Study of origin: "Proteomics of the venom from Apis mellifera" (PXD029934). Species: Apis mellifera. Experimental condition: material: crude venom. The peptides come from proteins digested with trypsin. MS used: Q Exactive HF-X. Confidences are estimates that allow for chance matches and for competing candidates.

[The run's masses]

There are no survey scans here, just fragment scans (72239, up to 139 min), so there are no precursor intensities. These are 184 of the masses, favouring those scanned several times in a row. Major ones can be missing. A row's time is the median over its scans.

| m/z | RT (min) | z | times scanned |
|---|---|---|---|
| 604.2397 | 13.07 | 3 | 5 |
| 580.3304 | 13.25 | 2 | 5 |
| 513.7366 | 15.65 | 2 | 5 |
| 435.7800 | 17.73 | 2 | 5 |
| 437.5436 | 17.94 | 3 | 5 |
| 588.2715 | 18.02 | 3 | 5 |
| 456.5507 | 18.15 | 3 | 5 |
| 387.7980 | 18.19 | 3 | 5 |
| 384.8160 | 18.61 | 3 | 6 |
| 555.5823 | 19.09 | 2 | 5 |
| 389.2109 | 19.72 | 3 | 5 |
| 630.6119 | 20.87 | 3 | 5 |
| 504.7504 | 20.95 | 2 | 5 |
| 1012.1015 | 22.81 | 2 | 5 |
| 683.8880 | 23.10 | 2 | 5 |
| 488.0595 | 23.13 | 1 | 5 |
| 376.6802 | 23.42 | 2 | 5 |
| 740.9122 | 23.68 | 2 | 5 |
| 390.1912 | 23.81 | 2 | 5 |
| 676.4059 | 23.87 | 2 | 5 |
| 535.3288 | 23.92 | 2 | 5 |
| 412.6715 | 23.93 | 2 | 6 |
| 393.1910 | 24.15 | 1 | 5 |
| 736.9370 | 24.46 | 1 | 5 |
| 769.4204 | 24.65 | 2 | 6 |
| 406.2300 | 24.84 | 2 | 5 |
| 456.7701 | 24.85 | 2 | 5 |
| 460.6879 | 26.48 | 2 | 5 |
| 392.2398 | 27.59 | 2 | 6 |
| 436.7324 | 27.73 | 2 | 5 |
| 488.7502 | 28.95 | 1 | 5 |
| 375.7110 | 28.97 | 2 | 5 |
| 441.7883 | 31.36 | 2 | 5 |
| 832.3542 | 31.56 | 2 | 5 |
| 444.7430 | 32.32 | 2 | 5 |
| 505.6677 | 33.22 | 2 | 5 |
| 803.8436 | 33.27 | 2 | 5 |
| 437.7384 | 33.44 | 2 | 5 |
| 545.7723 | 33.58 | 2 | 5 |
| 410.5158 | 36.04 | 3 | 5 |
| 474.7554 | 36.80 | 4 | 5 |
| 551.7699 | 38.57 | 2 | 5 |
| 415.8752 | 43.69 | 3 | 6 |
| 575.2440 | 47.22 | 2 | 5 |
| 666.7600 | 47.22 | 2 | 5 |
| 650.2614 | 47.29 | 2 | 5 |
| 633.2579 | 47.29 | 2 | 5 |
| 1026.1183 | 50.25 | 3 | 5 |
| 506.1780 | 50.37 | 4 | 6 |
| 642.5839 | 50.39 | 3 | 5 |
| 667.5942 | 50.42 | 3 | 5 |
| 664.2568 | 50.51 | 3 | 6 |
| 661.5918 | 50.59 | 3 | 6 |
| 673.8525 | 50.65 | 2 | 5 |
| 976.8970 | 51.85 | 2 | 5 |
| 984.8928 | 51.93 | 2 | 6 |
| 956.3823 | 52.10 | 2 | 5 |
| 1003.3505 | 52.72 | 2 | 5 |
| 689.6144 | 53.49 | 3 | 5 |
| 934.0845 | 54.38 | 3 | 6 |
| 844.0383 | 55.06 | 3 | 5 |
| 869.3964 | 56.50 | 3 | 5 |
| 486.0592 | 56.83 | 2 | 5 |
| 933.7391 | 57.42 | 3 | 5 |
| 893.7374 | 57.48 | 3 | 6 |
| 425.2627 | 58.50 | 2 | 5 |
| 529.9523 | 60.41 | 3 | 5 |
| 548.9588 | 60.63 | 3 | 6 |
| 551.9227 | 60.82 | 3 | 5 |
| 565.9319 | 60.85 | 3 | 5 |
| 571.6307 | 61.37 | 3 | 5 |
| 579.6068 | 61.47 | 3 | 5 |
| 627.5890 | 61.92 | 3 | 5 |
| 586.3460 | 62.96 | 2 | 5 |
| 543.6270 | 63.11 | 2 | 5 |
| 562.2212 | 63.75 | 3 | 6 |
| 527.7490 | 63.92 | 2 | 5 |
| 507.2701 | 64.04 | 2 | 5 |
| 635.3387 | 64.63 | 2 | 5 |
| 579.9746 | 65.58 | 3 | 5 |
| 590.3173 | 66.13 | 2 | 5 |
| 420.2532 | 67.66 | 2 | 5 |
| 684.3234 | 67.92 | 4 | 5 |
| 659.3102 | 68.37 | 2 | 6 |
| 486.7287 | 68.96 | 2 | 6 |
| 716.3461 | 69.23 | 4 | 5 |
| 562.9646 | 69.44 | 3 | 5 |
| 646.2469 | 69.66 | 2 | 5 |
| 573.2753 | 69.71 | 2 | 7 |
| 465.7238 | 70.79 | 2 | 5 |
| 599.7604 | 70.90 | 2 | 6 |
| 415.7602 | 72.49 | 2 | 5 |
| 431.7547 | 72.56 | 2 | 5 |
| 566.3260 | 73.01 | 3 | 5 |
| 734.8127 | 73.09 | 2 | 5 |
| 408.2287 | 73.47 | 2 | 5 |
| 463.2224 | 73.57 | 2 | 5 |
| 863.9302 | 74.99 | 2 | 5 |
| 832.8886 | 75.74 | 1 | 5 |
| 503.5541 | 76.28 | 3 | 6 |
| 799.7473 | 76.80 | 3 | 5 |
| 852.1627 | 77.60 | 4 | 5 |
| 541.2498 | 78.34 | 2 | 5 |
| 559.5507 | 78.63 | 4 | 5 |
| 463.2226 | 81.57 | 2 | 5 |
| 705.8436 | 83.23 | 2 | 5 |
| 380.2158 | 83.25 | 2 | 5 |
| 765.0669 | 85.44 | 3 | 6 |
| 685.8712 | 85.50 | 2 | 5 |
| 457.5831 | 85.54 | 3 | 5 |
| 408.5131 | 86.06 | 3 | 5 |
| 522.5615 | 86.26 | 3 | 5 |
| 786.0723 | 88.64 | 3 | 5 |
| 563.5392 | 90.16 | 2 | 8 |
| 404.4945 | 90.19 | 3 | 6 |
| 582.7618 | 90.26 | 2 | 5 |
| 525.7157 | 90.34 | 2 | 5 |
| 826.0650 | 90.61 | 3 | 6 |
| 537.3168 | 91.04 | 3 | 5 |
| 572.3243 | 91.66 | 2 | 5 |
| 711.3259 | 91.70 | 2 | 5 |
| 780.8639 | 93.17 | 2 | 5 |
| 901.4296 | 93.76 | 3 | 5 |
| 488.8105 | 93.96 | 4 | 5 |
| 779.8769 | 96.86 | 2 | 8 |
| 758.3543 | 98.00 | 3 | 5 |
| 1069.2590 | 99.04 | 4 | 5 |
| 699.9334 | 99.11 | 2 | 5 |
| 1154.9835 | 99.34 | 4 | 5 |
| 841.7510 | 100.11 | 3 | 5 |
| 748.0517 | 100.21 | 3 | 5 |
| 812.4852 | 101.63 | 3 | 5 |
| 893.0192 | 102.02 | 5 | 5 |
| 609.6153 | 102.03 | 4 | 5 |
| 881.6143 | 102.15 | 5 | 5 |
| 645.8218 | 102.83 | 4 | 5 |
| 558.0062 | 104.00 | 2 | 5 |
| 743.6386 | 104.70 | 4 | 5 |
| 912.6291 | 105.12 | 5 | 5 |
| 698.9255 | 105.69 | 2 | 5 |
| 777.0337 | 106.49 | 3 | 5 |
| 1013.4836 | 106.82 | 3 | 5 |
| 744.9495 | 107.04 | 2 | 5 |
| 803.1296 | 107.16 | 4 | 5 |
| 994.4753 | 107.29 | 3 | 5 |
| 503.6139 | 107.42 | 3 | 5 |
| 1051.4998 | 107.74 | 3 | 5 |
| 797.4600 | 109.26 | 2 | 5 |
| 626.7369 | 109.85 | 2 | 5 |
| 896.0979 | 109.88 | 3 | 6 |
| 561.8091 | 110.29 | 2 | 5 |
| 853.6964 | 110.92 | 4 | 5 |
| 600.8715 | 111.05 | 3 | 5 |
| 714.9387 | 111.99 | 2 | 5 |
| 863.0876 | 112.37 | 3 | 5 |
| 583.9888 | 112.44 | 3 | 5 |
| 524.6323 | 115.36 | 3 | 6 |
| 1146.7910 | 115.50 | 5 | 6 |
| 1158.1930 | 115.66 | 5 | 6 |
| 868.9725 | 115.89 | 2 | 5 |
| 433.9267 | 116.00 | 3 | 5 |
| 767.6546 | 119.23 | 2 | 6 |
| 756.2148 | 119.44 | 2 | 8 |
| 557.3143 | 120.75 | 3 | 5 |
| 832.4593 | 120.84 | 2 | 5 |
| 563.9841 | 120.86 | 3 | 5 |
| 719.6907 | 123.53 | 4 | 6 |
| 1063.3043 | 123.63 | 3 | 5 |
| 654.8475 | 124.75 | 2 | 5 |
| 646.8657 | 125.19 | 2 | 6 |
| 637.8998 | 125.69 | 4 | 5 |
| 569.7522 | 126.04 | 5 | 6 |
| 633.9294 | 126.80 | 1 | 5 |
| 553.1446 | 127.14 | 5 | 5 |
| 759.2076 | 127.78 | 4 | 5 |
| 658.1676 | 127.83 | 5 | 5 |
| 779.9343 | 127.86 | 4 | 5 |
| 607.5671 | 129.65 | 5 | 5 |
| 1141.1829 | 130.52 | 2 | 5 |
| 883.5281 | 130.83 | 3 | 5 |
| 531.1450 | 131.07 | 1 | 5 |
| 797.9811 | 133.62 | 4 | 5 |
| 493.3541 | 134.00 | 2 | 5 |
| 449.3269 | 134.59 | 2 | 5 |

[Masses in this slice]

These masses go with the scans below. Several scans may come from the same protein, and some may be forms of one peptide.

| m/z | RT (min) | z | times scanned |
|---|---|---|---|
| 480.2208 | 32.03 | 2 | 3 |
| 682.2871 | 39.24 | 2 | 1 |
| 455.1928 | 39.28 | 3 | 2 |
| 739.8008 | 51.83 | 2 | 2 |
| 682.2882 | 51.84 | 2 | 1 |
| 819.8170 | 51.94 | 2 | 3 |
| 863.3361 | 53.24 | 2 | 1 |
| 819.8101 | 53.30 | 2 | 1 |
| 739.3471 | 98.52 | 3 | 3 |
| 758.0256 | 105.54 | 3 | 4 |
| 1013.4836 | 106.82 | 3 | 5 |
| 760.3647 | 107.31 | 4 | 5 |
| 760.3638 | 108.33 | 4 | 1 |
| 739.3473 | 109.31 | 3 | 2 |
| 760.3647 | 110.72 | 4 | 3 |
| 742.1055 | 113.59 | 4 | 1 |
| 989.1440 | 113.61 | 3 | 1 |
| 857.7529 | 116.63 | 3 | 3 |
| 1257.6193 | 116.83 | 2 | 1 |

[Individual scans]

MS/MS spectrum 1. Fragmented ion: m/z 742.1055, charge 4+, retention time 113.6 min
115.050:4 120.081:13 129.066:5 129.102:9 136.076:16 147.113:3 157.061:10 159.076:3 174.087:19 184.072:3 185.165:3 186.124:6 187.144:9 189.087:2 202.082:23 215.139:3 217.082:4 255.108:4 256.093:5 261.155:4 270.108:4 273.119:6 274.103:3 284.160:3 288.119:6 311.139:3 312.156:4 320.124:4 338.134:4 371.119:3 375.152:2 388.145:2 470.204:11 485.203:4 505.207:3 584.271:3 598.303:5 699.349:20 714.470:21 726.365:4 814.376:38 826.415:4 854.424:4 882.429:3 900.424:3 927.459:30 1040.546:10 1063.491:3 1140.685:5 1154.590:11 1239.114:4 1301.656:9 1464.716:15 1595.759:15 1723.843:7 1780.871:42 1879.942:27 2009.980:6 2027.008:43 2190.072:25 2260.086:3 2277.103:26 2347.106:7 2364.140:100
Ions assigned:
  2364.140 y19+
  2027.008 y16+
  1780.871 y14+
  814.376 y6+
  927.459 y7+
  1879.942 y15+
  2277.103 y18+
  2190.072 y17+
  202.082 b2+
  699.349 y5+
  174.087 a2+
  136.076 imm(Y)
  1464.716 y11+
  1595.759 y12+
  120.081 imm(F)
  470.204 y3+
  1154.590 y9+
  1040.546 y8+
  129.102 y1-H2O+
  1301.656 y10+
  187.144 internal-TI-CO
  2347.106 y19-NH3+
  1723.843 y13+
  273.119 b3+
  2009.980 y16-NH3+
  186.124 internal-GK
  288.119 internal-ADT
  256.093 b3-NH3+
  598.303 y4+
  217.082 internal-DT
  320.124 internal-SSY-H2O
  338.134 internal-SSY
  485.203 internal-SSYF
  255.108 b3-H2O+
  270.108 internal-ADT-H2O
  1239.114 y20++
  826.415 y20+++
  159.076 internal-SA
  2260.086 y18-NH3+
  147.113 y1+
  584.271 b6-H2O+
  882.429 y14-NH3++
  311.139 internal-YF
  184.072 b2-H2O+
  371.119 b4-NH3+
  215.139 internal-TI
  274.103 internal-SAD
  505.207 internal-DTKC[Carbamidomethyl]
  375.152 internal-SADT
  189.087 internal-DT-CO
  388.145 b4+
Leading candidate: NSADTISSYFVGKMYFNLIDTKC[Carbamidomethyl]YK - strong, 90%
From: Phospholipase A2 (P00630)

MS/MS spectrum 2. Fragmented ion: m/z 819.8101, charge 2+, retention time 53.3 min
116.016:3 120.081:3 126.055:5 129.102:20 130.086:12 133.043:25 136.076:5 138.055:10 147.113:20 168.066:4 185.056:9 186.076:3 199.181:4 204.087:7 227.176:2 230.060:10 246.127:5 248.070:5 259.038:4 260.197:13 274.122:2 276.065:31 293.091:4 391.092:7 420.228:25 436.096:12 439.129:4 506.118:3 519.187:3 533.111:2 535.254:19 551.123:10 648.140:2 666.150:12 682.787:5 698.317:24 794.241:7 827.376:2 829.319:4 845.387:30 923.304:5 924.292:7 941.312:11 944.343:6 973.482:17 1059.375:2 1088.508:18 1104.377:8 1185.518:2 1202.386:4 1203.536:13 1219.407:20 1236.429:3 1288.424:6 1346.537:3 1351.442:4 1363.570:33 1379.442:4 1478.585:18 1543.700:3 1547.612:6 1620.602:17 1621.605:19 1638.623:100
Ions assigned:
  1638.623 precursor+
  1363.570 y10+
  276.065 b2+
  845.387 y6+
  133.043 a1+
  420.228 y3+
  698.317 y5+
  129.102 y1-H2O+
  1219.407 b9+
  147.113 y1+
  535.254 y4+
  1088.508 y8+
  1478.585 y11+
  973.482 y7+
  260.197 y2+
  1203.536 y9+
  436.096 b3+
  666.150 b5+
  130.086 y1-NH3+
  941.312 b7+
  551.123 b4+
  1104.377 b8+
  391.092 internal-DC[Carbamidomethyl]D
  794.241 b6+
  924.292 b7-NH3+
  248.070 a2+
  246.127 internal-C[Carbamidomethyl]L-CO
  136.076 imm(Y)
  923.304 b7-H2O+
  439.129 internal-YDC[Carbamidomethyl]
  1379.442 b10+
  1202.386 b9-NH3+
  1351.442 a10+
  120.081 imm(F)
  506.118 internal-DC[Carbamidomethyl]DD
  1346.537 y10-NH3+
  519.187 internal-C[Carbamidomethyl]DDK
  274.122 internal-C[Carbamidomethyl]L
  827.376 y6-H2O+
  648.140 b5-H2O+
  1185.518 y9-H2O+
  533.111 b4-H2O+
Leading candidate: C[Carbamidomethyl]DC[Carbamidomethyl]DDKFYDC[Carbamidomethyl]LK - strong, 90%
From: Phospholipase A2 (P00630)

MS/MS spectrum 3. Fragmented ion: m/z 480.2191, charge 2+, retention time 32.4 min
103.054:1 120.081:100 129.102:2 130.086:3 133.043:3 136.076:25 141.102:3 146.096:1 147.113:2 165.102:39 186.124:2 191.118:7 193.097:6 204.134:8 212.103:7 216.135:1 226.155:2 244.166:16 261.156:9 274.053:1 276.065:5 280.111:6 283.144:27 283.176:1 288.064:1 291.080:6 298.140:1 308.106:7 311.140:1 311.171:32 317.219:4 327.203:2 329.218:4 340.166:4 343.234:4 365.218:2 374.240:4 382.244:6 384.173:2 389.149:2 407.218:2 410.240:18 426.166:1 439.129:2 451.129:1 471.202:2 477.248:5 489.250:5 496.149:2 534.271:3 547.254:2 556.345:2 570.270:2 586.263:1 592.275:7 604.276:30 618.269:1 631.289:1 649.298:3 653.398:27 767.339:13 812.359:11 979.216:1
Ions assigned:
  120.081 imm(F)
  283.144 a2+
  136.076 imm(Y)
  812.359 y6+
  261.156 y2+
  374.240 y3+
  649.298 y5+
  133.043 imm(C(cam))
  534.271 y4+
  389.149 internal-DC[Carbamidomethyl]L
  439.129 internal-YDC[Carbamidomethyl]
  311.140 b2+
  631.289 y5-H2O+
  426.166 b3+
Leading candidate: FYDC[Carbamidomethyl]LKN - moderate, 65%; else another sequence or form - very weak, 35%
From: Phospholipase A2 (P00630), if the peptide is right

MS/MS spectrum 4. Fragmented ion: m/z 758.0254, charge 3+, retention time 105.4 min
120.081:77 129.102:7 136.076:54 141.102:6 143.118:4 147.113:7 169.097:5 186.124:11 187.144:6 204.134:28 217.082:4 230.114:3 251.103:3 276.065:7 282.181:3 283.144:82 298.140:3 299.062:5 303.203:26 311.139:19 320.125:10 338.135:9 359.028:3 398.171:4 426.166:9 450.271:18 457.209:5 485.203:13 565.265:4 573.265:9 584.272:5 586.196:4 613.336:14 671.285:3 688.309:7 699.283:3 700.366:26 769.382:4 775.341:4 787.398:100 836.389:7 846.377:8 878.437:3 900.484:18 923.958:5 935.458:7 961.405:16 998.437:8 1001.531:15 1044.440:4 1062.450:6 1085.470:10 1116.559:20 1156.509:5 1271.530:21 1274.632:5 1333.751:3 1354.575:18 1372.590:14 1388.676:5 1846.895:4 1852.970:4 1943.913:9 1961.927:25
Ions assigned:
  787.398 y7+
  283.144 a2+
  120.081 imm(F)
  136.076 imm(Y)
  204.134 y2+
  303.203 y3+
  700.366 y6+
  1961.927 y17+
  1271.530 b10+
  1116.559 y10+
  311.139 b2+
  1354.575 b11-H2O+
  900.484 y8+
  450.271 y4+
  1001.531 y9+
  1372.590 b11+
  613.336 y5+
  485.203 internal-SSYF
  186.124 y2-H2O+
  1085.470 b8+
  320.125 internal-SSY-H2O
  338.135 internal-SSY
  426.166 b3+
  1943.913 y17-H2O+
  998.437 b7+
  147.113 y1+
  129.102 y1-H2O+
  276.065 internal-DC[Carbamidomethyl]
  1274.632 y12+
  1388.676 y13+
  1156.509 b9+
  923.958 y16++
  398.171 a3+
  217.082 internal-DT
  769.382 y7-H2O+
  1846.895 y16+
  586.196 b4+
  251.103 internal-SY
  671.285 a5+
  699.283 b5+
Leading candidate: FYDC[Carbamidomethyl]LK[Carbamidomethyl]NSADTISSYFVGK - strong, 90%
From: Phospholipase A2 (P00630)

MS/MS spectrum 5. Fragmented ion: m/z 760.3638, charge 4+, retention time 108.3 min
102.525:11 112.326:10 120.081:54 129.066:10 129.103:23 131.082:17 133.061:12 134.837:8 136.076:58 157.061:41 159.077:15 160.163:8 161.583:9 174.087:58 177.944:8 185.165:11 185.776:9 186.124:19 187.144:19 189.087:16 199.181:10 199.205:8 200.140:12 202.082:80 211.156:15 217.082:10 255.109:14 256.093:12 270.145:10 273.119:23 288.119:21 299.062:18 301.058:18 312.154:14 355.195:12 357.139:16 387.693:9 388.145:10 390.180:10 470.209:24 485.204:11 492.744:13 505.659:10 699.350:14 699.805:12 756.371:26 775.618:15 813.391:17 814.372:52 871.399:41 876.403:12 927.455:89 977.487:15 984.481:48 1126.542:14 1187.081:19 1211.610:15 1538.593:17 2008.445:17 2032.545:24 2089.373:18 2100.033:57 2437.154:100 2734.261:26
Ions assigned:
  2437.154 y19+
  927.455 y14++
  202.082 b2+
  174.087 a2+
  136.076 imm(Y)
  2100.033 y16+
  120.081 imm(F)
  984.481 y7+
  871.399 y6+
  756.371 y5+
  470.209 y3+
  273.119 b3+
  129.103 y1-H2O+
  288.119 internal-ADT
  186.124 internal-GK
  131.082 internal-SA-CO
  189.087 internal-DT-CO
  159.077 internal-SA
  1211.610 y9+
  255.109 b3-H2O+
  492.744 y7++
  256.093 b3-NH3+
  485.204 internal-SSYF
  388.145 b4+
  217.082 internal-DT
Leading candidate: NSADTISSYFVGKM[Oxidation]YFNLIDTK[Carbamidomethyl]C[Carbamidomethyl]YK - very weak, 25%; else NSADTISSYFVGKM[Oxidation]YFNLID[Carbamidomethyl]TKC[Carbamidomethyl]YK - very weak, 15%; else another sequence or form - weak, 60%
From: Phospholipase A2 (P00630), if the peptide is right

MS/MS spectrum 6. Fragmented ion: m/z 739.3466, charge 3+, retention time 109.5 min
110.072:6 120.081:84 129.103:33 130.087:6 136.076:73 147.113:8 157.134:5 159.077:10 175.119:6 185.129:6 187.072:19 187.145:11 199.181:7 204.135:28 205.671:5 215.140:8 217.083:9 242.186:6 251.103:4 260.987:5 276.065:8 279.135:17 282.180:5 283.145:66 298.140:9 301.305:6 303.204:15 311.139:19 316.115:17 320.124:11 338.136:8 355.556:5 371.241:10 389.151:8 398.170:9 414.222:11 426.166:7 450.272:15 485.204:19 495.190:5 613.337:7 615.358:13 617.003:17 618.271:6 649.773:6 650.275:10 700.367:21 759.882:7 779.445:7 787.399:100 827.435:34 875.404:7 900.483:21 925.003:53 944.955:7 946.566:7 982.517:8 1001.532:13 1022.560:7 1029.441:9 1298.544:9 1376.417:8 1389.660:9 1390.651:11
Relative to scan 4, this peptide measures about 56.04 Da lighter. Recurring here: that scan's y2+, y3+, y4+, y5+, y6+, y7+, y8+ and y9+. Moved by the same mass: that scan's b8+ to 1029.441.
Ions assigned:
  787.399 y7+
  120.081 imm(F)
  136.076 imm(Y)
  283.145 a2+
  129.103 y1-H2O+
  204.135 y2+
  700.367 y6+
  900.483 y8+
  311.139 b2+
  187.072 internal-AD
  485.204 internal-SSYF
  450.272 y4+
  303.204 y3+
  1001.532 y9+
  320.124 internal-SSY-H2O
  187.145 internal-TI-CO
  159.077 internal-SA
  1389.660 y13+
  1029.441 b8+
  1298.544 b11-H2O+
  217.083 internal-DT
  398.170 a3+
  389.151 internal-DC[Carbamidomethyl]L
  338.136 internal-SSY
  215.140 internal-TI
  147.113 y1+
  276.065 internal-DC[Carbamidomethyl]
  613.337 y5+
  426.166 b3+
  130.087 y1-NH3+
  242.186 internal-LK
  649.773 b11-H2O++
  251.103 internal-SY
Leading candidate: FYDC[Carbamidomethyl]LKN[Deamidated]SADTISSYFVGK - strong, 90%
From: Phospholipase A2 (P00630)

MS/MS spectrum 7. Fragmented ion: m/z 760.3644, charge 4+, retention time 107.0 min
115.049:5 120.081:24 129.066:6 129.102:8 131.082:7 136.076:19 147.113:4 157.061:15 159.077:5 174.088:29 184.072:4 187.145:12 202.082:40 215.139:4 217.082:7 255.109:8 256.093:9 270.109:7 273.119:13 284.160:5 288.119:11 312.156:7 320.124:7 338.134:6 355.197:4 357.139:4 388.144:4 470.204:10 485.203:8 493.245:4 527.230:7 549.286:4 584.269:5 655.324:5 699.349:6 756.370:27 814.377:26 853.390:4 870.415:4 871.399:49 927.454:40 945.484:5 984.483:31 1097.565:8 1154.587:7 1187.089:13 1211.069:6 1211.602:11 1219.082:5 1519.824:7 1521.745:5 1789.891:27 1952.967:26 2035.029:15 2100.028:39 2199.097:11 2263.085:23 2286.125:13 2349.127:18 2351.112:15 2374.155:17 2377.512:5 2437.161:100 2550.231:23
Relative to scan 1, this peptide measures about 73.04 Da heavier. The peaks in common include that scan's b2+, b3+, b4+, y1+ and y3+. Shifted by that mass: that scan's y15+ to 1952.967, y16+ to 2100.028, y17+ to 2263.085, y19+ to 2437.161.
Ions assigned:
  2437.161 y19+
  871.399 y6+
  927.454 y14++
  202.082 b2+
  2100.028 y16+
  984.483 y7+
  174.088 a2+
  756.370 y5+
  1789.891 y14-CH4SO+
  1952.967 y15+
  120.081 imm(F)
  2263.085 y17+
  2550.231 y20+
  136.076 imm(Y)
  2286.125 y18-CH4SO+
  273.119 b3+
  1187.089 y19-CH4SO++
  187.145 internal-TI-CO
  1211.602 y9+
  288.119 internal-ADT
  2199.097 y17-CH4SO+
  470.204 y3+
  256.093 b3-NH3+
  1097.565 y8+
  255.109 b3-H2O+
  485.203 internal-SSYF
  129.102 y1-H2O+
  217.082 internal-DT
  270.109 internal-ADT-H2O
  131.082 internal-SA-CO
  320.124 internal-SSY-H2O
  338.134 internal-SSY
  584.269 b6-H2O+
  1521.745 y11+
  1219.082 y19++
  159.077 internal-SA
  655.324 y4+
  147.113 y1+
  184.072 b2-H2O+
  388.144 b4+
  549.286 y8++
  215.139 internal-TI
  853.390 y6-H2O+
Leading candidate: NSADTISSYFVGKM[Oxidation]YFNLIDTK[Carbamidomethyl]C[Carbamidomethyl]YK - moderate, 70%; else another sequence or form - very weak, 30%
From: Phospholipase A2 (P00630), if the peptide is right

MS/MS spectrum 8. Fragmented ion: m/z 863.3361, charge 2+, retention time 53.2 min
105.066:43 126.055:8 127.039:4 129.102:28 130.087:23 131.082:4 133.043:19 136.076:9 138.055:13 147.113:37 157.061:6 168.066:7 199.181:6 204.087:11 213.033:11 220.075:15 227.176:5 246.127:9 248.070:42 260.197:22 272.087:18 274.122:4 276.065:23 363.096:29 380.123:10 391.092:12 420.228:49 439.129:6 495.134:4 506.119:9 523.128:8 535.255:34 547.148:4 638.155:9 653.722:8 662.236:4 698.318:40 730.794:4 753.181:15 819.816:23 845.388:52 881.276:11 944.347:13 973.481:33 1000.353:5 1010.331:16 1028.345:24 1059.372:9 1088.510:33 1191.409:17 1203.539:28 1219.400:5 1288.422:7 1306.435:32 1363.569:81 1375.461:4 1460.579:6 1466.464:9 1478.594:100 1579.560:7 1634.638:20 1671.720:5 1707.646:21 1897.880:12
Relative to scan 2, this peptide measures about 87.05 Da heavier. The peaks in common include that scan's y4+, y5+, y6+, y7+, y8+, y9+, y10+ and y11+. Shifted by that mass: scan 2's b6+ to 881.276 (b7+ here), b7+ to 1028.345 (b8+ here), b8+ to 1191.409 (b9+ here), b9+ to 1306.435 (b10+ here), b10+ to 1466.464 (b11+ here).
Ions assigned:
  1478.594 y11+
  1363.569 y10+
  845.388 y6+
  420.228 y3+
  248.070 b2+
  698.318 y5+
  147.113 y1+
  535.255 y4+
  973.481 y7+
  1088.510 y8+
  1306.435 b10+
  363.096 b3+
  1203.539 y9+
  129.102 y1-H2O+
  1028.345 b8+
  276.065 internal-C[Carbamidomethyl]D
  819.816 y12++
  130.087 y1-NH3+
  260.197 y2+
  133.043 imm(C(cam))
  1191.409 b9+
  1010.331 b8-H2O+
  753.181 b6+
  220.075 a2+
  391.092 internal-DC[Carbamidomethyl]D
  881.276 b7+
  1466.464 b11+
  136.076 imm(Y)
  506.119 internal-DC[Carbamidomethyl]DD
  638.155 b5+
  246.127 internal-C[Carbamidomethyl]L-CO
  523.128 b4+
  653.722 b10++
  1288.422 b10-H2O+
  1579.560 b12+
  1460.579 y11-H2O+
  439.129 internal-YDC[Carbamidomethyl]
  1000.353 a8+
  495.134 a4+
  730.794 y11-H2O++
  274.122 internal-C[Carbamidomethyl]L
Leading candidate: SC[Carbamidomethyl]DC[Carbamidomethyl]DDKFYDC[Carbamidomethyl]LK - very strong, 99%
From: Phospholipase A2 (P00630)

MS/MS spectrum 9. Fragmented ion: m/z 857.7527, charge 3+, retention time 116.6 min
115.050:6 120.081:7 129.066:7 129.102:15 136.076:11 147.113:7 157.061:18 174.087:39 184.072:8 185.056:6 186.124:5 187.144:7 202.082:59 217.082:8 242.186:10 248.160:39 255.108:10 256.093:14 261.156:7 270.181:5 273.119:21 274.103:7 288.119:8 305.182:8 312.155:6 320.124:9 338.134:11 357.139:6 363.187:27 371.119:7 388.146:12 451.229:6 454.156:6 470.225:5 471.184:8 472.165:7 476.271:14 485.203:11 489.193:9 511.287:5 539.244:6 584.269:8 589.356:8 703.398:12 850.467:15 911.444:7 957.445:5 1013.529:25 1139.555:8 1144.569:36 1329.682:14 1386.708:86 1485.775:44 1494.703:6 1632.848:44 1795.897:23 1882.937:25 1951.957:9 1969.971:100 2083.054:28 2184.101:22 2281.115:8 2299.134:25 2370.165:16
Compared with scan 1, the neutral mass is about 394.16 Da lighter. Shared peaks include that scan's b2+, b3+, b4+ and y1+. Shifted by that mass: that scan's y13+ to 1329.682 (y10+ here), y14+ to 1386.708 (y11+ here), y15+ to 1485.775 (y12+ here), y16+ to 1632.848 (y13+ here), y17+ to 1795.897 (y14+ here).
Ions assigned:
  1969.971 y16+
  1386.708 y11+
  202.082 b2+
  1632.848 y13+
  1485.775 y12+
  248.160 y2+
  174.087 a2+
  1144.569 y9+
  2083.054 y17+
  363.187 y3+
  1013.529 y8+
  2299.134 y19+
  1882.937 y15+
  1795.897 y14+
  2184.101 y18+
  273.119 b3+
  2370.165 y20+
  129.102 y1-H2O+
  850.467 y7+
  1329.682 y10+
  256.093 b3-NH3+
  476.271 y4+
  703.398 y6+
  388.146 b4+
  136.076 imm(Y)
  338.134 internal-SSY
  485.203 internal-SSYF
  255.108 b3-H2O+
  1951.957 y16-H2O+
  489.193 b5+
  320.124 internal-SSY-H2O
  2281.115 y19-H2O+
  288.119 internal-ADT
  584.269 b6-H2O+
  471.184 b5-H2O+
  184.072 b2-H2O+
  589.356 y5+
  217.082 internal-DT
  371.119 b4-NH3+
  274.103 internal-SAD
  147.113 y1+
  472.165 b5-NH3+
  120.081 imm(F)
  185.056 b2-NH3+
Leading candidate: NSADTISSYFVGK[Carbamidomethyl]MYFNLIDTK - moderate, 75%; else another sequence or form - very weak, 25%
From: Phospholipase A2 (P00630), if the peptide is right

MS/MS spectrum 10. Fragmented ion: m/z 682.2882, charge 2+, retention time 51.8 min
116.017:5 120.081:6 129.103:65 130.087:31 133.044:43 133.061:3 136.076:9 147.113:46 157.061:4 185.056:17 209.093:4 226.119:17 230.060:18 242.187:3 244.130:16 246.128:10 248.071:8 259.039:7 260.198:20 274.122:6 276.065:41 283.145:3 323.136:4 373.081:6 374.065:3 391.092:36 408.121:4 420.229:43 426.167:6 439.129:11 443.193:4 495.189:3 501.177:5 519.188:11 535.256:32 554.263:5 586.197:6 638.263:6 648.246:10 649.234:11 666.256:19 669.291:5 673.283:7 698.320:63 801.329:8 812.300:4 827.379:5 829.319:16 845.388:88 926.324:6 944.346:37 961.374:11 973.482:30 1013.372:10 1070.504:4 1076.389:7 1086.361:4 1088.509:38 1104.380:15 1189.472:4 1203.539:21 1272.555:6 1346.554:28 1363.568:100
Against scan 2, this peptide measures about 275.04 Da lighter. Shared peaks include scan 2's y2+, y3+, y4+, y5+, y6+, y7+, y8+ and y9+. Shifted by that mass: that scan's b6+ to 519.188 (b4+ here), b7+ to 666.256 (b5+ here), b8+ to 829.319 (b6+ here), b9+ to 944.346 (b7+ here), b10+ to 1104.380 (b8+ here).
Ions assigned:
  1363.568 precursor+
  845.388 y6+
  129.103 y1-H2O+
  698.320 y5+
  147.113 y1+
  133.044 a1+
  420.229 y3+
  276.065 b2+
  1088.509 y8+
  944.346 b7+
  391.092 b3+
  535.256 y4+
  130.087 y1-NH3+
  973.482 y7+
  1203.539 y9+
  260.198 y2+
  666.256 b5+
  829.319 b6+
  244.130 internal-DK
  1104.380 b8+
  519.188 b4+
  649.234 b5-NH3+
  439.129 internal-YDC[Carbamidomethyl]
  648.246 b5-H2O+
  246.128 internal-C[Carbamidomethyl]L-CO
  136.076 imm(Y)
  248.071 a2+
  801.329 a6+
  673.283 precursor-H2O++
  1076.389 a8+
  120.081 imm(F)
  586.197 internal-FYDC[Carbamidomethyl]
  274.122 internal-C[Carbamidomethyl]L
  638.263 a5+
  373.081 b3-H2O+
  426.167 internal-FYD
  501.177 b4-H2O+
  554.263 internal-DKFY
  827.379 y6-H2O+
  1070.504 y8-H2O+
  812.300 b6-NH3+
  1086.361 b8-H2O+
  242.187 y2-H2O+
Leading candidate: C[Carbamidomethyl]DDKFYDC[Carbamidomethyl]LK - very strong, 99%
From: Phospholipase A2 (P00630)

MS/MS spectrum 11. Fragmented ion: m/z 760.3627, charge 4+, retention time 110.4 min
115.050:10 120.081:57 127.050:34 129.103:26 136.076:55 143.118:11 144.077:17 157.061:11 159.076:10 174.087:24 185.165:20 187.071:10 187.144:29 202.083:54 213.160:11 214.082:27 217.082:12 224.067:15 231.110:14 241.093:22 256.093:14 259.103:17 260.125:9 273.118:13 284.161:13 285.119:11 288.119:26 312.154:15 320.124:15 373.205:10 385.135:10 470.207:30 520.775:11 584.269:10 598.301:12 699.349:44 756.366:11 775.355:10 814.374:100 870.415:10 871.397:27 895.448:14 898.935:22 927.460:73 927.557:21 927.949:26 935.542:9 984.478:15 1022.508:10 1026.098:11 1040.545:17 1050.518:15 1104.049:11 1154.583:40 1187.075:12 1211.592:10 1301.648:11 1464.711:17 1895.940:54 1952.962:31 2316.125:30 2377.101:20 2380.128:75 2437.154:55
Compared with scan 1, the neutral mass is about 73.03 Da heavier. Shared peaks include scan 1's y4+, y5+, y6+, y7+, y8+, y9+, y10+ and y11+. Shifted by that mass: scan 1's y15+ to 1952.962, y19+ to 2437.154.
Ions assigned:
  814.374 y6+
  927.460 y7+
  120.081 imm(F)
  2437.154 y19+
  136.076 imm(Y)
  202.083 b2+
  699.349 y5+
  1154.583 y9+
  1952.962 y15+
  470.207 y3+
  129.103 y1-H2O+
  288.119 internal-ADT
  174.087 a2+
  898.935 y13++
  1464.711 y11+
  1040.545 y8+
  1050.518 y16++
  256.093 b3-NH3+
  273.118 b3+
  598.301 y4+
  217.082 internal-DT
  520.775 y8++
  1301.648 y10+
  187.071 internal-AD
  159.076 internal-SA
  584.269 b6-H2O+
Leading candidate: NSADTISSYFVGK[Carbamidomethyl]M[Oxidation]YFNLIDTKC[Carbamidomethyl]YK - weak, 60%; else another sequence or form - weak, 40%
From: Phospholipase A2 (P00630), if the peptide is right

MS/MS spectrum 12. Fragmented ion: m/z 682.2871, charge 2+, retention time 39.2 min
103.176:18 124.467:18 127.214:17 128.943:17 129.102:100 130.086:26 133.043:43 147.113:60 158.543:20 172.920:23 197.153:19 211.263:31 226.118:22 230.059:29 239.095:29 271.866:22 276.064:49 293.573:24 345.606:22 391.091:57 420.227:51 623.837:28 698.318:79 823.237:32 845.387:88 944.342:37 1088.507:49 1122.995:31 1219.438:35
Same precursor as scan 10, but 13 min earlier. Shared peaks include scan 10's b2+, b3+, b7+, y1+, y3+, y5+, y6+ and y8+.
Ions assigned:
  129.102 y1-H2O+
  845.387 y6+
  698.318 y5+
  147.113 y1+
  391.091 b3+
  420.227 y3+
  276.064 b2+
  1088.507 y8+
  133.043 a1+
  944.342 b7+
  130.086 y1-NH3+
Leading candidate: C[Carbamidomethyl]DDKFYDC[Carbamidomethyl]LK - very strong, 99%
From: Phospholipase A2 (P00630)

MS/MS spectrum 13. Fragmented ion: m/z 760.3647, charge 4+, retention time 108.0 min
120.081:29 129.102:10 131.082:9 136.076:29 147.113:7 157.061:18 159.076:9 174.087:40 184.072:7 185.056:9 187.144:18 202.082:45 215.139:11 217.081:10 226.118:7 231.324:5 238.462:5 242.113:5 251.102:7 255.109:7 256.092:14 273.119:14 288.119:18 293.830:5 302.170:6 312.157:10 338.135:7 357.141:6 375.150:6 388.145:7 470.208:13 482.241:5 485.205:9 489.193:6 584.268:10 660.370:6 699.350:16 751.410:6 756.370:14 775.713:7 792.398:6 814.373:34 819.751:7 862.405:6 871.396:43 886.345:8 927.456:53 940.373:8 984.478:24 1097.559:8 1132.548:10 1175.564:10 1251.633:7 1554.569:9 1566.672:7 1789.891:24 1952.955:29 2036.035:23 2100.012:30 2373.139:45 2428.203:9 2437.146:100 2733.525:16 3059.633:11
Ions assigned:
  2437.146 y19+
  927.456 y14++
  202.082 b2+
  871.396 y6+
  174.087 a2+
  2100.012 y16+
  1952.955 y15+
  136.076 imm(Y)
  120.081 imm(F)
  984.478 y7+
  1789.891 y14-CH4SO+
  2036.035 y16-CH4SO+
  187.144 internal-TI-CO
  288.119 internal-ADT
  256.092 b3-NH3+
  756.370 y5+
  273.119 b3+
  470.208 y3+
  215.139 internal-TI
  1175.564 y18++
  584.268 b6-H2O+
  217.081 internal-DT
  129.102 y1-H2O+
  159.076 internal-SA
  485.205 internal-SSYF
  131.082 internal-SA-CO
  185.056 b2-NH3+
  1097.559 y8+
  184.072 b2-H2O+
  147.113 y1+
  338.135 internal-SSY
  388.145 b4+
  251.102 internal-SY
  255.109 b3-H2O+
  489.193 b5+
  375.150 internal-SADT
  302.170 internal-TIS
Leading candidate: NSADTISSYFVGKM[Oxidation]YFNLIDTK[Carbamidomethyl]C[Carbamidomethyl]YK - weak, 50%; else NSADTISSYFVGKM[Oxidation]YFNLID[Carbamidomethyl]TKC[Carbamidomethyl]YK - very weak, 25%; else another sequence or form - very weak, 25%
From: Phospholipase A2 (P00630), if the peptide is right

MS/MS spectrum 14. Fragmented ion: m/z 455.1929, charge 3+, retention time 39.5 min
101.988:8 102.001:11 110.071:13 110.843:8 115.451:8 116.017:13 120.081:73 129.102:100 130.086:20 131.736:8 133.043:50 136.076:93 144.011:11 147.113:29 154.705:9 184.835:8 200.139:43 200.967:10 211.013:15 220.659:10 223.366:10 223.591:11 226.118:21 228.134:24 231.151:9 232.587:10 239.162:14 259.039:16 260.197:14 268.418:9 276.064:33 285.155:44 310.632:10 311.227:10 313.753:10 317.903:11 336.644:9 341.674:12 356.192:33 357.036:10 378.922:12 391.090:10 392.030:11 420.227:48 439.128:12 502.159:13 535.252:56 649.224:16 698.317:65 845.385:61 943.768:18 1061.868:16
The same neutral mass as scan 12, at another charge and at about the same time. Shared peaks include that scan's b2+, b3+, y1+, y3+, y5+ and y6+.
Ions assigned:
  129.102 y1-H2O+
  136.076 imm(Y)
  120.081 imm(F)
  698.317 y5+
  845.385 y6+
  535.252 y4+
  133.043 a1+
  420.227 y3+
  276.064 b2+
  147.113 y1+
  130.086 y1-NH3+
  649.224 b5-NH3+
  260.197 y2+
  502.159 b4-NH3+
  439.128 internal-YDC[Carbamidomethyl]
  391.090 b3+
Leading candidate: C[Carbamidomethyl]DDKFYDC[Carbamidomethyl]LK - very strong, 99%
From: Phospholipase A2 (P00630)

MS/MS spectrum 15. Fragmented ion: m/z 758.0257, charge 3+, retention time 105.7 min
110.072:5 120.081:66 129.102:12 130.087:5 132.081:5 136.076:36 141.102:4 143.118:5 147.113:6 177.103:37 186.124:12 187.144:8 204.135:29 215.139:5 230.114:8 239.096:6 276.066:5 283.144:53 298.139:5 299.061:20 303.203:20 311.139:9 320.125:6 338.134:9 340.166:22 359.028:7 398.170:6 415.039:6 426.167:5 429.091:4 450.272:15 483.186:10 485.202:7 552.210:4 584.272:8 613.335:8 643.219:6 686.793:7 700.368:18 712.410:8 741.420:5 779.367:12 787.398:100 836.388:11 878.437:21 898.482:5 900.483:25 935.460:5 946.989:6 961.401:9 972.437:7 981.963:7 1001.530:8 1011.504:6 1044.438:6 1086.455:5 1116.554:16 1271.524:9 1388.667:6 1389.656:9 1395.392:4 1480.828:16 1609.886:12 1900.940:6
Ions assigned:
  787.398 y7+
  120.081 imm(F)
  283.144 a2+
  136.076 imm(Y)
  204.135 y2+
  900.483 y8+
  303.203 y3+
  700.368 y6+
  1116.554 y10+
  450.272 y4+
  129.102 y1-H2O+
  186.124 y2-H2O+
  483.186 b3+
  338.134 internal-SSY
  311.139 b2+
  1001.530 y9+
  187.144 internal-TI-CO
  613.335 y5+
  485.202 internal-SSYF
  686.793 b11++
  320.125 internal-SSY-H2O
  398.170 internal-SYF
  1388.667 y13+
  643.219 b4+
  147.113 y1+
  215.139 internal-TI
  130.087 y1-NH3+
Leading candidate: FYD[Carbamidomethyl]C[Carbamidomethyl]LKNSADTISSYFVGK - weak, 45%; else [Carbamidomethyl]-FYDC[Carbamidomethyl]LKNSADTISSYFVGK - very weak, 20%; else FYDC[Carbamidomethyl]LK[Carbamidomethyl]NSADTISSYFVGK - very weak, 5%; else another sequence or form - very weak, 30%
From: Phospholipase A2 (P00630), if the peptide is right

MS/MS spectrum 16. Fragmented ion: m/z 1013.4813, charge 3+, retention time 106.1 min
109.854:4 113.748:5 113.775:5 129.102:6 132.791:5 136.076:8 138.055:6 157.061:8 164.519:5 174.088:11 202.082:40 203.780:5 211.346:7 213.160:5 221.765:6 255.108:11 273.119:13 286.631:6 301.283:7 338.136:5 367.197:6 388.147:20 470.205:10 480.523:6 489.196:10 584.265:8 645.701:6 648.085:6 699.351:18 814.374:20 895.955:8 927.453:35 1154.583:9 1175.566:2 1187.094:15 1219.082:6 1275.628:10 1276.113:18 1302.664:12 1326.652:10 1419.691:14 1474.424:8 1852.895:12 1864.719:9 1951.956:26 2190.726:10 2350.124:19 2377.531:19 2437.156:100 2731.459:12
Ions assigned:
  2437.156 y19+
  202.082 b2+
  927.453 y7+
  388.147 b4+
  814.374 y6+
  2350.124 y18+
  699.351 y5+
  1276.113 b22-H2O++
  273.119 b3+
  255.108 b3-H2O+
  174.088 a2+
  489.196 b5+
  470.205 y3+
  1275.628 y20++
  1154.583 y9+
  136.076 imm(Y)
  584.265 b6-H2O+
  129.102 y1-H2O+
  1219.082 y19++
  338.136 internal-SSY
  1175.566 y18++
Leading candidate: NSADTISSYFVGK[Carbamidomethyl]M[Oxidation]YFNLIDTKC[Carbamidomethyl]YK - very weak, 35%; else another sequence or form - moderate, 65%
From: Phospholipase A2 (P00630), if the peptide is right

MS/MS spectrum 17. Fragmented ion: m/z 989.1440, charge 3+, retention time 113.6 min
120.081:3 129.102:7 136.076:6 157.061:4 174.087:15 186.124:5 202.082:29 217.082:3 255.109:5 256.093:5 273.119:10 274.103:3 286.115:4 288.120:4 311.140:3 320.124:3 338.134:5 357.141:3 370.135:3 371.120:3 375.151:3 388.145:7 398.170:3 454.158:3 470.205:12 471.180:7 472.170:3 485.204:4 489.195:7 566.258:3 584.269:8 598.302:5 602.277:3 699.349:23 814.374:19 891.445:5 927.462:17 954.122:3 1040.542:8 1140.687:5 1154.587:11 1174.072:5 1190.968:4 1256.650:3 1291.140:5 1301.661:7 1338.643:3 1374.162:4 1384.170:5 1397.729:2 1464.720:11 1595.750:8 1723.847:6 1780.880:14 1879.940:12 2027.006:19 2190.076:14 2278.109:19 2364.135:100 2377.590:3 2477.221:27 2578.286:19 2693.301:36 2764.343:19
Same neutral mass as scan 1, in a different charge state and at about the same time. Shared peaks include scan 1's y11+, y12+, y13+, y14+, y15+, y16+, y17+ and y19+.
Ions assigned:
  2364.135 y19+
  2693.301 y22+
  202.082 b2+
  2477.221 y20+
  699.349 y5+
  814.374 y6+
  2578.286 y21+
  2764.343 y23+
  2027.006 y16+
  927.462 y7+
  174.087 a2+
  1780.880 y14+
  2190.076 y17+
  1879.940 y15+
  470.205 y3+
  1154.587 y9+
  1464.720 y11+
  273.119 b3+
  584.269 b6-H2O+
  1040.542 y8+
  1595.750 y12+
  489.195 b5+
  129.102 y1-H2O+
  471.180 b5-H2O+
  388.145 b4+
  1301.661 y10+
  1723.847 y13+
  136.076 imm(Y)
  255.109 b3-H2O+
  1174.072 y19-NH3++
  338.134 internal-SSY
  186.124 internal-GK
  256.093 b3-NH3+
  598.302 y4+
  485.204 internal-SSYF
  1374.162 y23-NH3++
  288.120 internal-ADT
  120.081 imm(F)
  320.124 internal-SSY-H2O
  1338.643 y22-NH3++
  375.151 internal-SADT
  371.120 b4-NH3+
  311.140 internal-YF
  217.082 internal-DT
  398.170 internal-SYF
  472.170 b5-NH3+
  274.103 internal-SAD
  602.277 b6+
  370.135 b4-H2O+
Leading candidate: NSADTISSYFVGKMYFNLIDTKC[Carbamidomethyl]YK - very strong, 99%
From: Phospholipase A2 (P00630)

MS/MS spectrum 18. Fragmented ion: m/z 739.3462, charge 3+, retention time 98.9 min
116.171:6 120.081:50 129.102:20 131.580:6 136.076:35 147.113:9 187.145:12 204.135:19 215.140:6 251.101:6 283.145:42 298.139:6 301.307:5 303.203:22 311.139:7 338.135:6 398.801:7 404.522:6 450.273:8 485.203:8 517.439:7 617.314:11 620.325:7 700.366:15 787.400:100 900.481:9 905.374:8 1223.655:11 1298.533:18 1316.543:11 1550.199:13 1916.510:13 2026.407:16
The same precursor as scan 6, but 11 min earlier. The peaks in common include scan 6's b2+, y1+, y2+, y3+, y4+, y6+, y7+ and y8+.
Ions assigned:
  787.400 y7+
  120.081 imm(F)
  283.145 a2+
  136.076 imm(Y)
  303.203 y3+
  129.102 y1-H2O+
  204.135 y2+
  1298.533 b11-H2O+
  700.366 y6+
  187.145 internal-TI-CO
  1316.543 b11+
  147.113 y1+
  900.481 y8+
  485.203 internal-SSYF
  450.273 y4+
  311.139 b2+
  251.101 internal-SY
  338.135 internal-SSY
  215.140 internal-TI
Leading candidate: FYDC[Carbamidomethyl]LKN[Deamidated]SADTISSYFVGK - strong, 90%
From: Phospholipase A2 (P00630)

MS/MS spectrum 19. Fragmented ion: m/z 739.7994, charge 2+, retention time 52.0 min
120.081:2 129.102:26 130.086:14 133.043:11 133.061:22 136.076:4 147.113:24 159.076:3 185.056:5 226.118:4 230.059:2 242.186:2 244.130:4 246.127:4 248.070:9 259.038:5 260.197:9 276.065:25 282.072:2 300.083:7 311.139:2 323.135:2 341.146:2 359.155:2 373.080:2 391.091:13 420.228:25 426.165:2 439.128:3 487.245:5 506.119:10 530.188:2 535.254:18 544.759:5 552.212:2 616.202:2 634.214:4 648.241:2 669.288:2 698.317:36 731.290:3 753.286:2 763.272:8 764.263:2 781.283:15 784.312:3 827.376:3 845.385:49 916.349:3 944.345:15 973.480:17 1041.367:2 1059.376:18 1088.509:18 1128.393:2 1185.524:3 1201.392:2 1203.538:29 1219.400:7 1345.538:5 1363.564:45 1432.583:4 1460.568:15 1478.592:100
Relative to scan 10, this peptide measures about 115.02 Da heavier. Shared peaks include scan 10's y2+, y3+, y4+, y5+, y6+, y7+, y8+ and y9+. Moved by the same mass: that scan's b2+ to 391.091 (b3+ here), b3+ to 506.119 (b4+ here), b4+ to 634.214 (b5+ here), b5+ to 781.283 (b6+ here), b6+ to 944.345 (b7+ here).
Ions assigned:
  1478.592 precursor+
  845.385 y6+
  1363.564 y10+
  698.317 y5+
  1203.538 y9+
  129.102 y1-H2O+
  276.065 b2+
  420.228 y3+
  147.113 y1+
  1059.376 b8+
  535.254 y4+
  1088.509 y8+
  973.480 y7+
  781.283 b6+
  944.345 b7+
  130.086 y1-NH3+
  391.091 b3+
  133.043 imm(C(cam))
  506.119 b4+
  260.197 y2+
  248.070 a2+
  763.272 b6-H2O+
  1219.400 b9+
  544.759 y8++
  487.245 y7++
  244.130 internal-DK
  634.214 b5+
  136.076 imm(Y)
  731.290 precursor-NH3++
  827.376 y6-H2O+
  439.128 internal-YDC[Carbamidomethyl]
  916.349 a7+
  1185.524 y9-H2O+
  359.155 internal-DDK
  120.081 imm(F)
  530.188 b8++
  616.202 b5-H2O+
  341.146 y5-NH3++
  753.286 a6+
  426.165 internal-FYD
  764.263 b6-NH3+
  1041.367 b8-H2O+
  1201.392 b9-H2O+
  552.212 internal-YDC[Carbamidomethyl]L
  373.080 b3-H2O+
  242.186 y2-H2O+
  311.139 internal-FY
Leading candidate: DC[Carbamidomethyl]DDKFYDC[Carbamidomethyl]LK - very strong, 99%
From: Phospholipase A2 (P00630)

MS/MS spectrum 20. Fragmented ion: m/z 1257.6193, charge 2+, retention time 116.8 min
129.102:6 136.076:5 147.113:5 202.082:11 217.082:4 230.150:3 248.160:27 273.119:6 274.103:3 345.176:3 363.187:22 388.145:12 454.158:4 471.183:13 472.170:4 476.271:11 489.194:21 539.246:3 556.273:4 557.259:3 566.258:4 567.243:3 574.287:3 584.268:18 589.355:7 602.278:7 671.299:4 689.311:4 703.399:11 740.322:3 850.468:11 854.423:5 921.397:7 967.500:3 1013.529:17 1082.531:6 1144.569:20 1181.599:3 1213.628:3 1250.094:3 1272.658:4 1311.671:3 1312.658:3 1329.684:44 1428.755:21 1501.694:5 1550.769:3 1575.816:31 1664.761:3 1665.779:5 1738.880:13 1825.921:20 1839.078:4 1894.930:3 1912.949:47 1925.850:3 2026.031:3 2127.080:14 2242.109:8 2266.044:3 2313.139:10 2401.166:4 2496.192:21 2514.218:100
Compared with scan 1, the neutral mass is about 451.17 Da lighter. Recurring here: scan 1's b2+, b3+, b4+ and y1+. Shifted by that mass: that scan's y10+ to 850.468 (y7+ here), y11+ to 1013.529 (y8+ here), y12+ to 1144.569 (y9+ here), y13+ to 1272.658 (y10+ here), y14+ to 1329.684 (y11+ here).
Ions assigned:
  2514.218 precursor+
  1912.949 y16+
  1329.684 y11+
  1575.816 y13+
  248.160 y2+
  363.187 y3+
  1428.755 y12+
  489.194 b5+
  1825.921 y15+
  1144.569 y9+
  584.268 b6-H2O+
  1013.529 y8+
  2127.080 y18+
  1738.880 y14+
  471.183 b5-H2O+
  388.145 b4+
  476.271 y4+
  703.399 y6+
  202.082 b2+
  850.468 y7+
  2313.139 y20+
  2242.109 y19+
  602.278 b6+
  589.355 y5+
  921.397 b9-H2O+
  129.102 y1-H2O+
  273.119 b3+
  147.113 y1+
  1501.694 b14+
  136.076 imm(Y)
  1665.779 b15+ isotope
  1272.658 y10+
  689.311 b7+
  671.299 b7-H2O+
  217.082 internal-DT
  472.170 b5-NH3+
  1664.761 b15+
  230.150 y2-H2O+
  1894.930 y16-H2O+
  274.103 internal-SAD
  2026.031 y17+
  1312.658 y11-NH3+
  1311.671 y11-H2O+
  345.176 y3-H2O+
Leading candidate: NSADTISSYFVGKMYFNLIDTK - very strong, 99%
From: Phospholipase A2 (P00630)

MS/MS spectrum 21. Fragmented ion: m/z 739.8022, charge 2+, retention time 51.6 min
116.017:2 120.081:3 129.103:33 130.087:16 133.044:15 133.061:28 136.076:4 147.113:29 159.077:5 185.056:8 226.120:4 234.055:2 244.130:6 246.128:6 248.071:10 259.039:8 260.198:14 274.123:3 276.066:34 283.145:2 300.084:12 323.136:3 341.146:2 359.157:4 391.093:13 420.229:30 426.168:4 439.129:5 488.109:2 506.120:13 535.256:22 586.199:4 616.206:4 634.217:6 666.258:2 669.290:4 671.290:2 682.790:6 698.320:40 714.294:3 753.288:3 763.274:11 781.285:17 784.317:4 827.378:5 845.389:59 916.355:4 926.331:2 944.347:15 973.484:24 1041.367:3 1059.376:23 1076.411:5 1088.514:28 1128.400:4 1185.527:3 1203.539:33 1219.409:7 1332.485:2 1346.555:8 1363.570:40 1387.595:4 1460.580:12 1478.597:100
The same precursor as scan 19 and at about the same time. Recurring here: that scan's y3+, y4+, y5+, y6+, y7+, y8+, y9+ and y10+.
Ions assigned:
  1478.597 precursor+
  845.389 y6+
  1363.570 y10+
  698.320 y5+
  276.066 b2+
  1203.539 y9+
  129.103 y1-H2O+
  420.229 y3+
  147.113 y1+
  1088.514 y8+
  973.484 y7+
  1059.376 b8+
  535.256 y4+
  781.285 b6+
  130.087 y1-NH3+
  133.044 imm(C(cam))
  944.347 b7+
  260.198 y2+
  391.093 b3+
  506.120 b4+
  763.274 b6-H2O+
  248.071 a2+
  1346.555 y10-NH3+
  1219.409 b9+
  246.128 internal-C[Carbamidomethyl]L-CO
  244.130 internal-DK
  634.217 b5+
  439.129 internal-YDC[Carbamidomethyl]
  827.378 y6-H2O+
  616.206 b5-H2O+
  136.076 imm(Y)
  426.168 internal-FYD
  916.355 a7+
  586.199 internal-FYDC[Carbamidomethyl]
  359.157 internal-DDK
  753.288 a6+
  274.123 internal-C[Carbamidomethyl]L
  1185.527 y9-H2O+
  1041.367 b8-H2O+
  120.081 imm(F)
  341.146 y5-NH3++
  926.331 b7-H2O+
  488.109 b4-H2O+
  1332.485 b10+
Leading candidate: DC[Carbamidomethyl]DDKFYDC[Carbamidomethyl]LK - very strong, 99%
From: Phospholipase A2 (P00630)

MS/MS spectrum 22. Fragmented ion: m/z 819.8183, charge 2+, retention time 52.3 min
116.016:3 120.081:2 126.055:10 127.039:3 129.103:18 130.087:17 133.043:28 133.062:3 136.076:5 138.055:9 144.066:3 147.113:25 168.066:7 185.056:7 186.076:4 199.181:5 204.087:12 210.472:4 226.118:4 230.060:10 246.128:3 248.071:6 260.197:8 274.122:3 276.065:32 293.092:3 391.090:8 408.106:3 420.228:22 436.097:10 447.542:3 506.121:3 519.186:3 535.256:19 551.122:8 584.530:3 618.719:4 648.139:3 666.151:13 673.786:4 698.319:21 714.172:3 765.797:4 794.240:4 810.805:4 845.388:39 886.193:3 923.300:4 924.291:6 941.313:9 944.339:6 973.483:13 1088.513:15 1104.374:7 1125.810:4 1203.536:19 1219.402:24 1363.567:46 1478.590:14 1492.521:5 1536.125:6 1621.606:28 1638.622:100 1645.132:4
Same precursor as scan 2. The peaks in common include that scan's y4+, y5+, y6+, y7+, y8+, y9+, y10+ and y11+.
Ions assigned:
  1638.622 precursor+
  1363.567 y10+
  845.388 y6+
  276.065 b2+
  133.043 a1+
  147.113 y1+
  1219.402 b9+
  420.228 y3+
  698.319 y5+
  535.256 y4+
  1203.536 y9+
  129.103 y1-H2O+
  130.087 y1-NH3+
  1088.513 y8+
  1478.590 y11+
  973.483 y7+
  666.151 b5+
  436.097 b3+
  941.313 b7+
  260.197 y2+
  551.122 b4+
  391.090 internal-DC[Carbamidomethyl]D
  1104.374 b8+
  248.071 a2+
  924.291 b7-NH3+
  136.076 imm(Y)
  1492.521 b11+
  810.805 precursor-H2O++
  923.300 b7-H2O+
  794.240 b6+
  506.121 internal-DC[Carbamidomethyl]DD
  648.139 b5-H2O+
  519.186 internal-C[Carbamidomethyl]DDK
  246.128 internal-C[Carbamidomethyl]L-CO
  274.122 internal-C[Carbamidomethyl]L
  408.106 a3+
  120.081 imm(F)
Leading candidate: C[Carbamidomethyl]DC[Carbamidomethyl]DDKFYDC[Carbamidomethyl]LK - very strong, 99%
From: Phospholipase A2 (P00630)

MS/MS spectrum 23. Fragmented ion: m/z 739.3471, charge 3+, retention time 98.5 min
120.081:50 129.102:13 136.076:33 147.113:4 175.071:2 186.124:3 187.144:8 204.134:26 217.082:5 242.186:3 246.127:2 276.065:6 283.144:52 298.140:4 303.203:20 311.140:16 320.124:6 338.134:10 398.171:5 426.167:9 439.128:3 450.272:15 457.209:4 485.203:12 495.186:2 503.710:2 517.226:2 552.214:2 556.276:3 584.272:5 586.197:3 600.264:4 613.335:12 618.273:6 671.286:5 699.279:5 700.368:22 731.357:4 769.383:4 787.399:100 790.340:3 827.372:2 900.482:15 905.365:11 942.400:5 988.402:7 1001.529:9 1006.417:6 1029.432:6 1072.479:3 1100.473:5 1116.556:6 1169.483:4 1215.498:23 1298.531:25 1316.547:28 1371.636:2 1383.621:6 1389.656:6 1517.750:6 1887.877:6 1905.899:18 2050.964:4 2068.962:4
Same precursor as scan 6, but 11 min earlier. The peaks in common include that scan's y3+, y4+, y5+, y6+, y7+, y8+, y9+ and y13+.
Ions assigned:
  787.399 y7+
  283.144 a2+
  120.081 imm(F)
  136.076 imm(Y)
  1316.547 b11+
  204.134 y2+
  1298.531 b11-H2O+
  1215.498 b10+
  700.368 y6+
  303.203 y3+
  1905.899 y17+
  311.140 b2+
  450.272 y4+
  900.482 y8+
  129.102 y1-H2O+
  485.203 internal-SSYF
  613.335 y5+
  338.134 internal-SSY
  1001.529 y9+
  426.167 b3+
  1029.432 b8+
  1887.877 y17-H2O+
  1116.556 y10+
  1389.656 y13+
  1517.750 y14+
  276.065 internal-DC[Carbamidomethyl]
  320.124 internal-SSY-H2O
  942.400 b7+
  398.171 a3+
  217.082 internal-DT
  699.279 b5+
  1100.473 b9+
  671.286 a5+
  2068.962 y18+
  147.113 y1+
  769.383 y7-H2O+
  439.128 internal-YDC[Carbamidomethyl]
  242.186 internal-LK
  586.197 b4+
  1072.479 a9+
  186.124 y2-H2O+
  175.071 internal-SS
  827.372 b6+
  552.214 internal-YDC[Carbamidomethyl]L
  1371.636 y13-H2O+
Leading candidate: FYDC[Carbamidomethyl]LKN[Deamidated]SADTISSYFVGK - very strong, 99%
From: Phospholipase A2 (P00630)

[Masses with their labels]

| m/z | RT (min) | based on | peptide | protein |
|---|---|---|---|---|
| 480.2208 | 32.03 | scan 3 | FYDC[Carbamidomethyl]LKN (uncertain) | Phospholipase A2 (P00630), if the peptide is right |
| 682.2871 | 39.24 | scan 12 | C[Carbamidomethyl]DDKFYDC[Carbamidomethyl]LK | Phospholipase A2 (P00630) |
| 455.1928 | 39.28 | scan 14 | C[Carbamidomethyl]DDKFYDC[Carbamidomethyl]LK | Phospholipase A2 (P00630) |
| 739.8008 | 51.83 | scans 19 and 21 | DC[Carbamidomethyl]DDKFYDC[Carbamidomethyl]LK | Phospholipase A2 (P00630) |
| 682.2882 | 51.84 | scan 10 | C[Carbamidomethyl]DDKFYDC[Carbamidomethyl]LK | Phospholipase A2 (P00630) |
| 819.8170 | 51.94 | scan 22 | C[Carbamidomethyl]DC[Carbamidomethyl]DDKFYDC[Carbamidomethyl]LK | Phospholipase A2 (P00630) |
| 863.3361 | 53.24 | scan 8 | SC[Carbamidomethyl]DC[Carbamidomethyl]DDKFYDC[Carbamidomethyl]LK | Phospholipase A2 (P00630) |
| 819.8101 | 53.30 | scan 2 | C[Carbamidomethyl]DC[Carbamidomethyl]DDKFYDC[Carbamidomethyl]LK | Phospholipase A2 (P00630) |
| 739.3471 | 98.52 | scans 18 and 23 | FYDC[Carbamidomethyl]LKN[Deamidated]SADTISSYFVGK | Phospholipase A2 (P00630) |
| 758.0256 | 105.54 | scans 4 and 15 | FYDC[Carbamidomethyl]LK[Carbamidomethyl]NSADTISSYFVGK | Phospholipase A2 (P00630) |
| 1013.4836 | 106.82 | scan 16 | NSADTISSYFVGK[Carbamidomethyl]M[Oxidation]YFNLIDTKC[Carbamidomethyl]YK (only a guess) | Phospholipase A2 (P00630), if the peptide is right |
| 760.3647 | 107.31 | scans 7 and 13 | NSADTISSYFVGKM[Oxidation]YFNLIDTK[Carbamidomethyl]C[Carbamidomethyl]YK (uncertain) | Phospholipase A2 (P00630), if the peptide is right |
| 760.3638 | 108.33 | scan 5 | NSADTISSYFVGKM[Oxidation]YFNLIDTK[Carbamidomethyl]C[Carbamidomethyl]YK (only a guess) | Phospholipase A2 (P00630), if the peptide is right |
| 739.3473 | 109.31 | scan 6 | FYDC[Carbamidomethyl]LKN[Deamidated]SADTISSYFVGK | Phospholipase A2 (P00630) |
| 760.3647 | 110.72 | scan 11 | NSADTISSYFVGK[Carbamidomethyl]M[Oxidation]YFNLIDTKC[Carbamidomethyl]YK (uncertain) | Phospholipase A2 (P00630), if the peptide is right |
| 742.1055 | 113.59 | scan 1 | NSADTISSYFVGKMYFNLIDTKC[Carbamidomethyl]YK | Phospholipase A2 (P00630) |
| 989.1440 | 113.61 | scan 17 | NSADTISSYFVGKMYFNLIDTKC[Carbamidomethyl]YK | Phospholipase A2 (P00630) |
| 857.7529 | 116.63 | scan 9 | NSADTISSYFVGK[Carbamidomethyl]MYFNLIDTK (uncertain) | Phospholipase A2 (P00630), if the peptide is right |
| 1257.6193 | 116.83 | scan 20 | NSADTISSYFVGKMYFNLIDTK | Phospholipase A2 (P00630) |

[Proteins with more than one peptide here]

- Scans 1, 2, 4, 6, 8, 10, 12, 14, 17, 18, 19, 20, 21, 22 and 23: 7 peptides of Phospholipase A2 (P00630). These scans cover residues 93-130 of its 167 residues. Scans 3, 5, 7, 9, 11, 13, 15 and 16 may belong here too.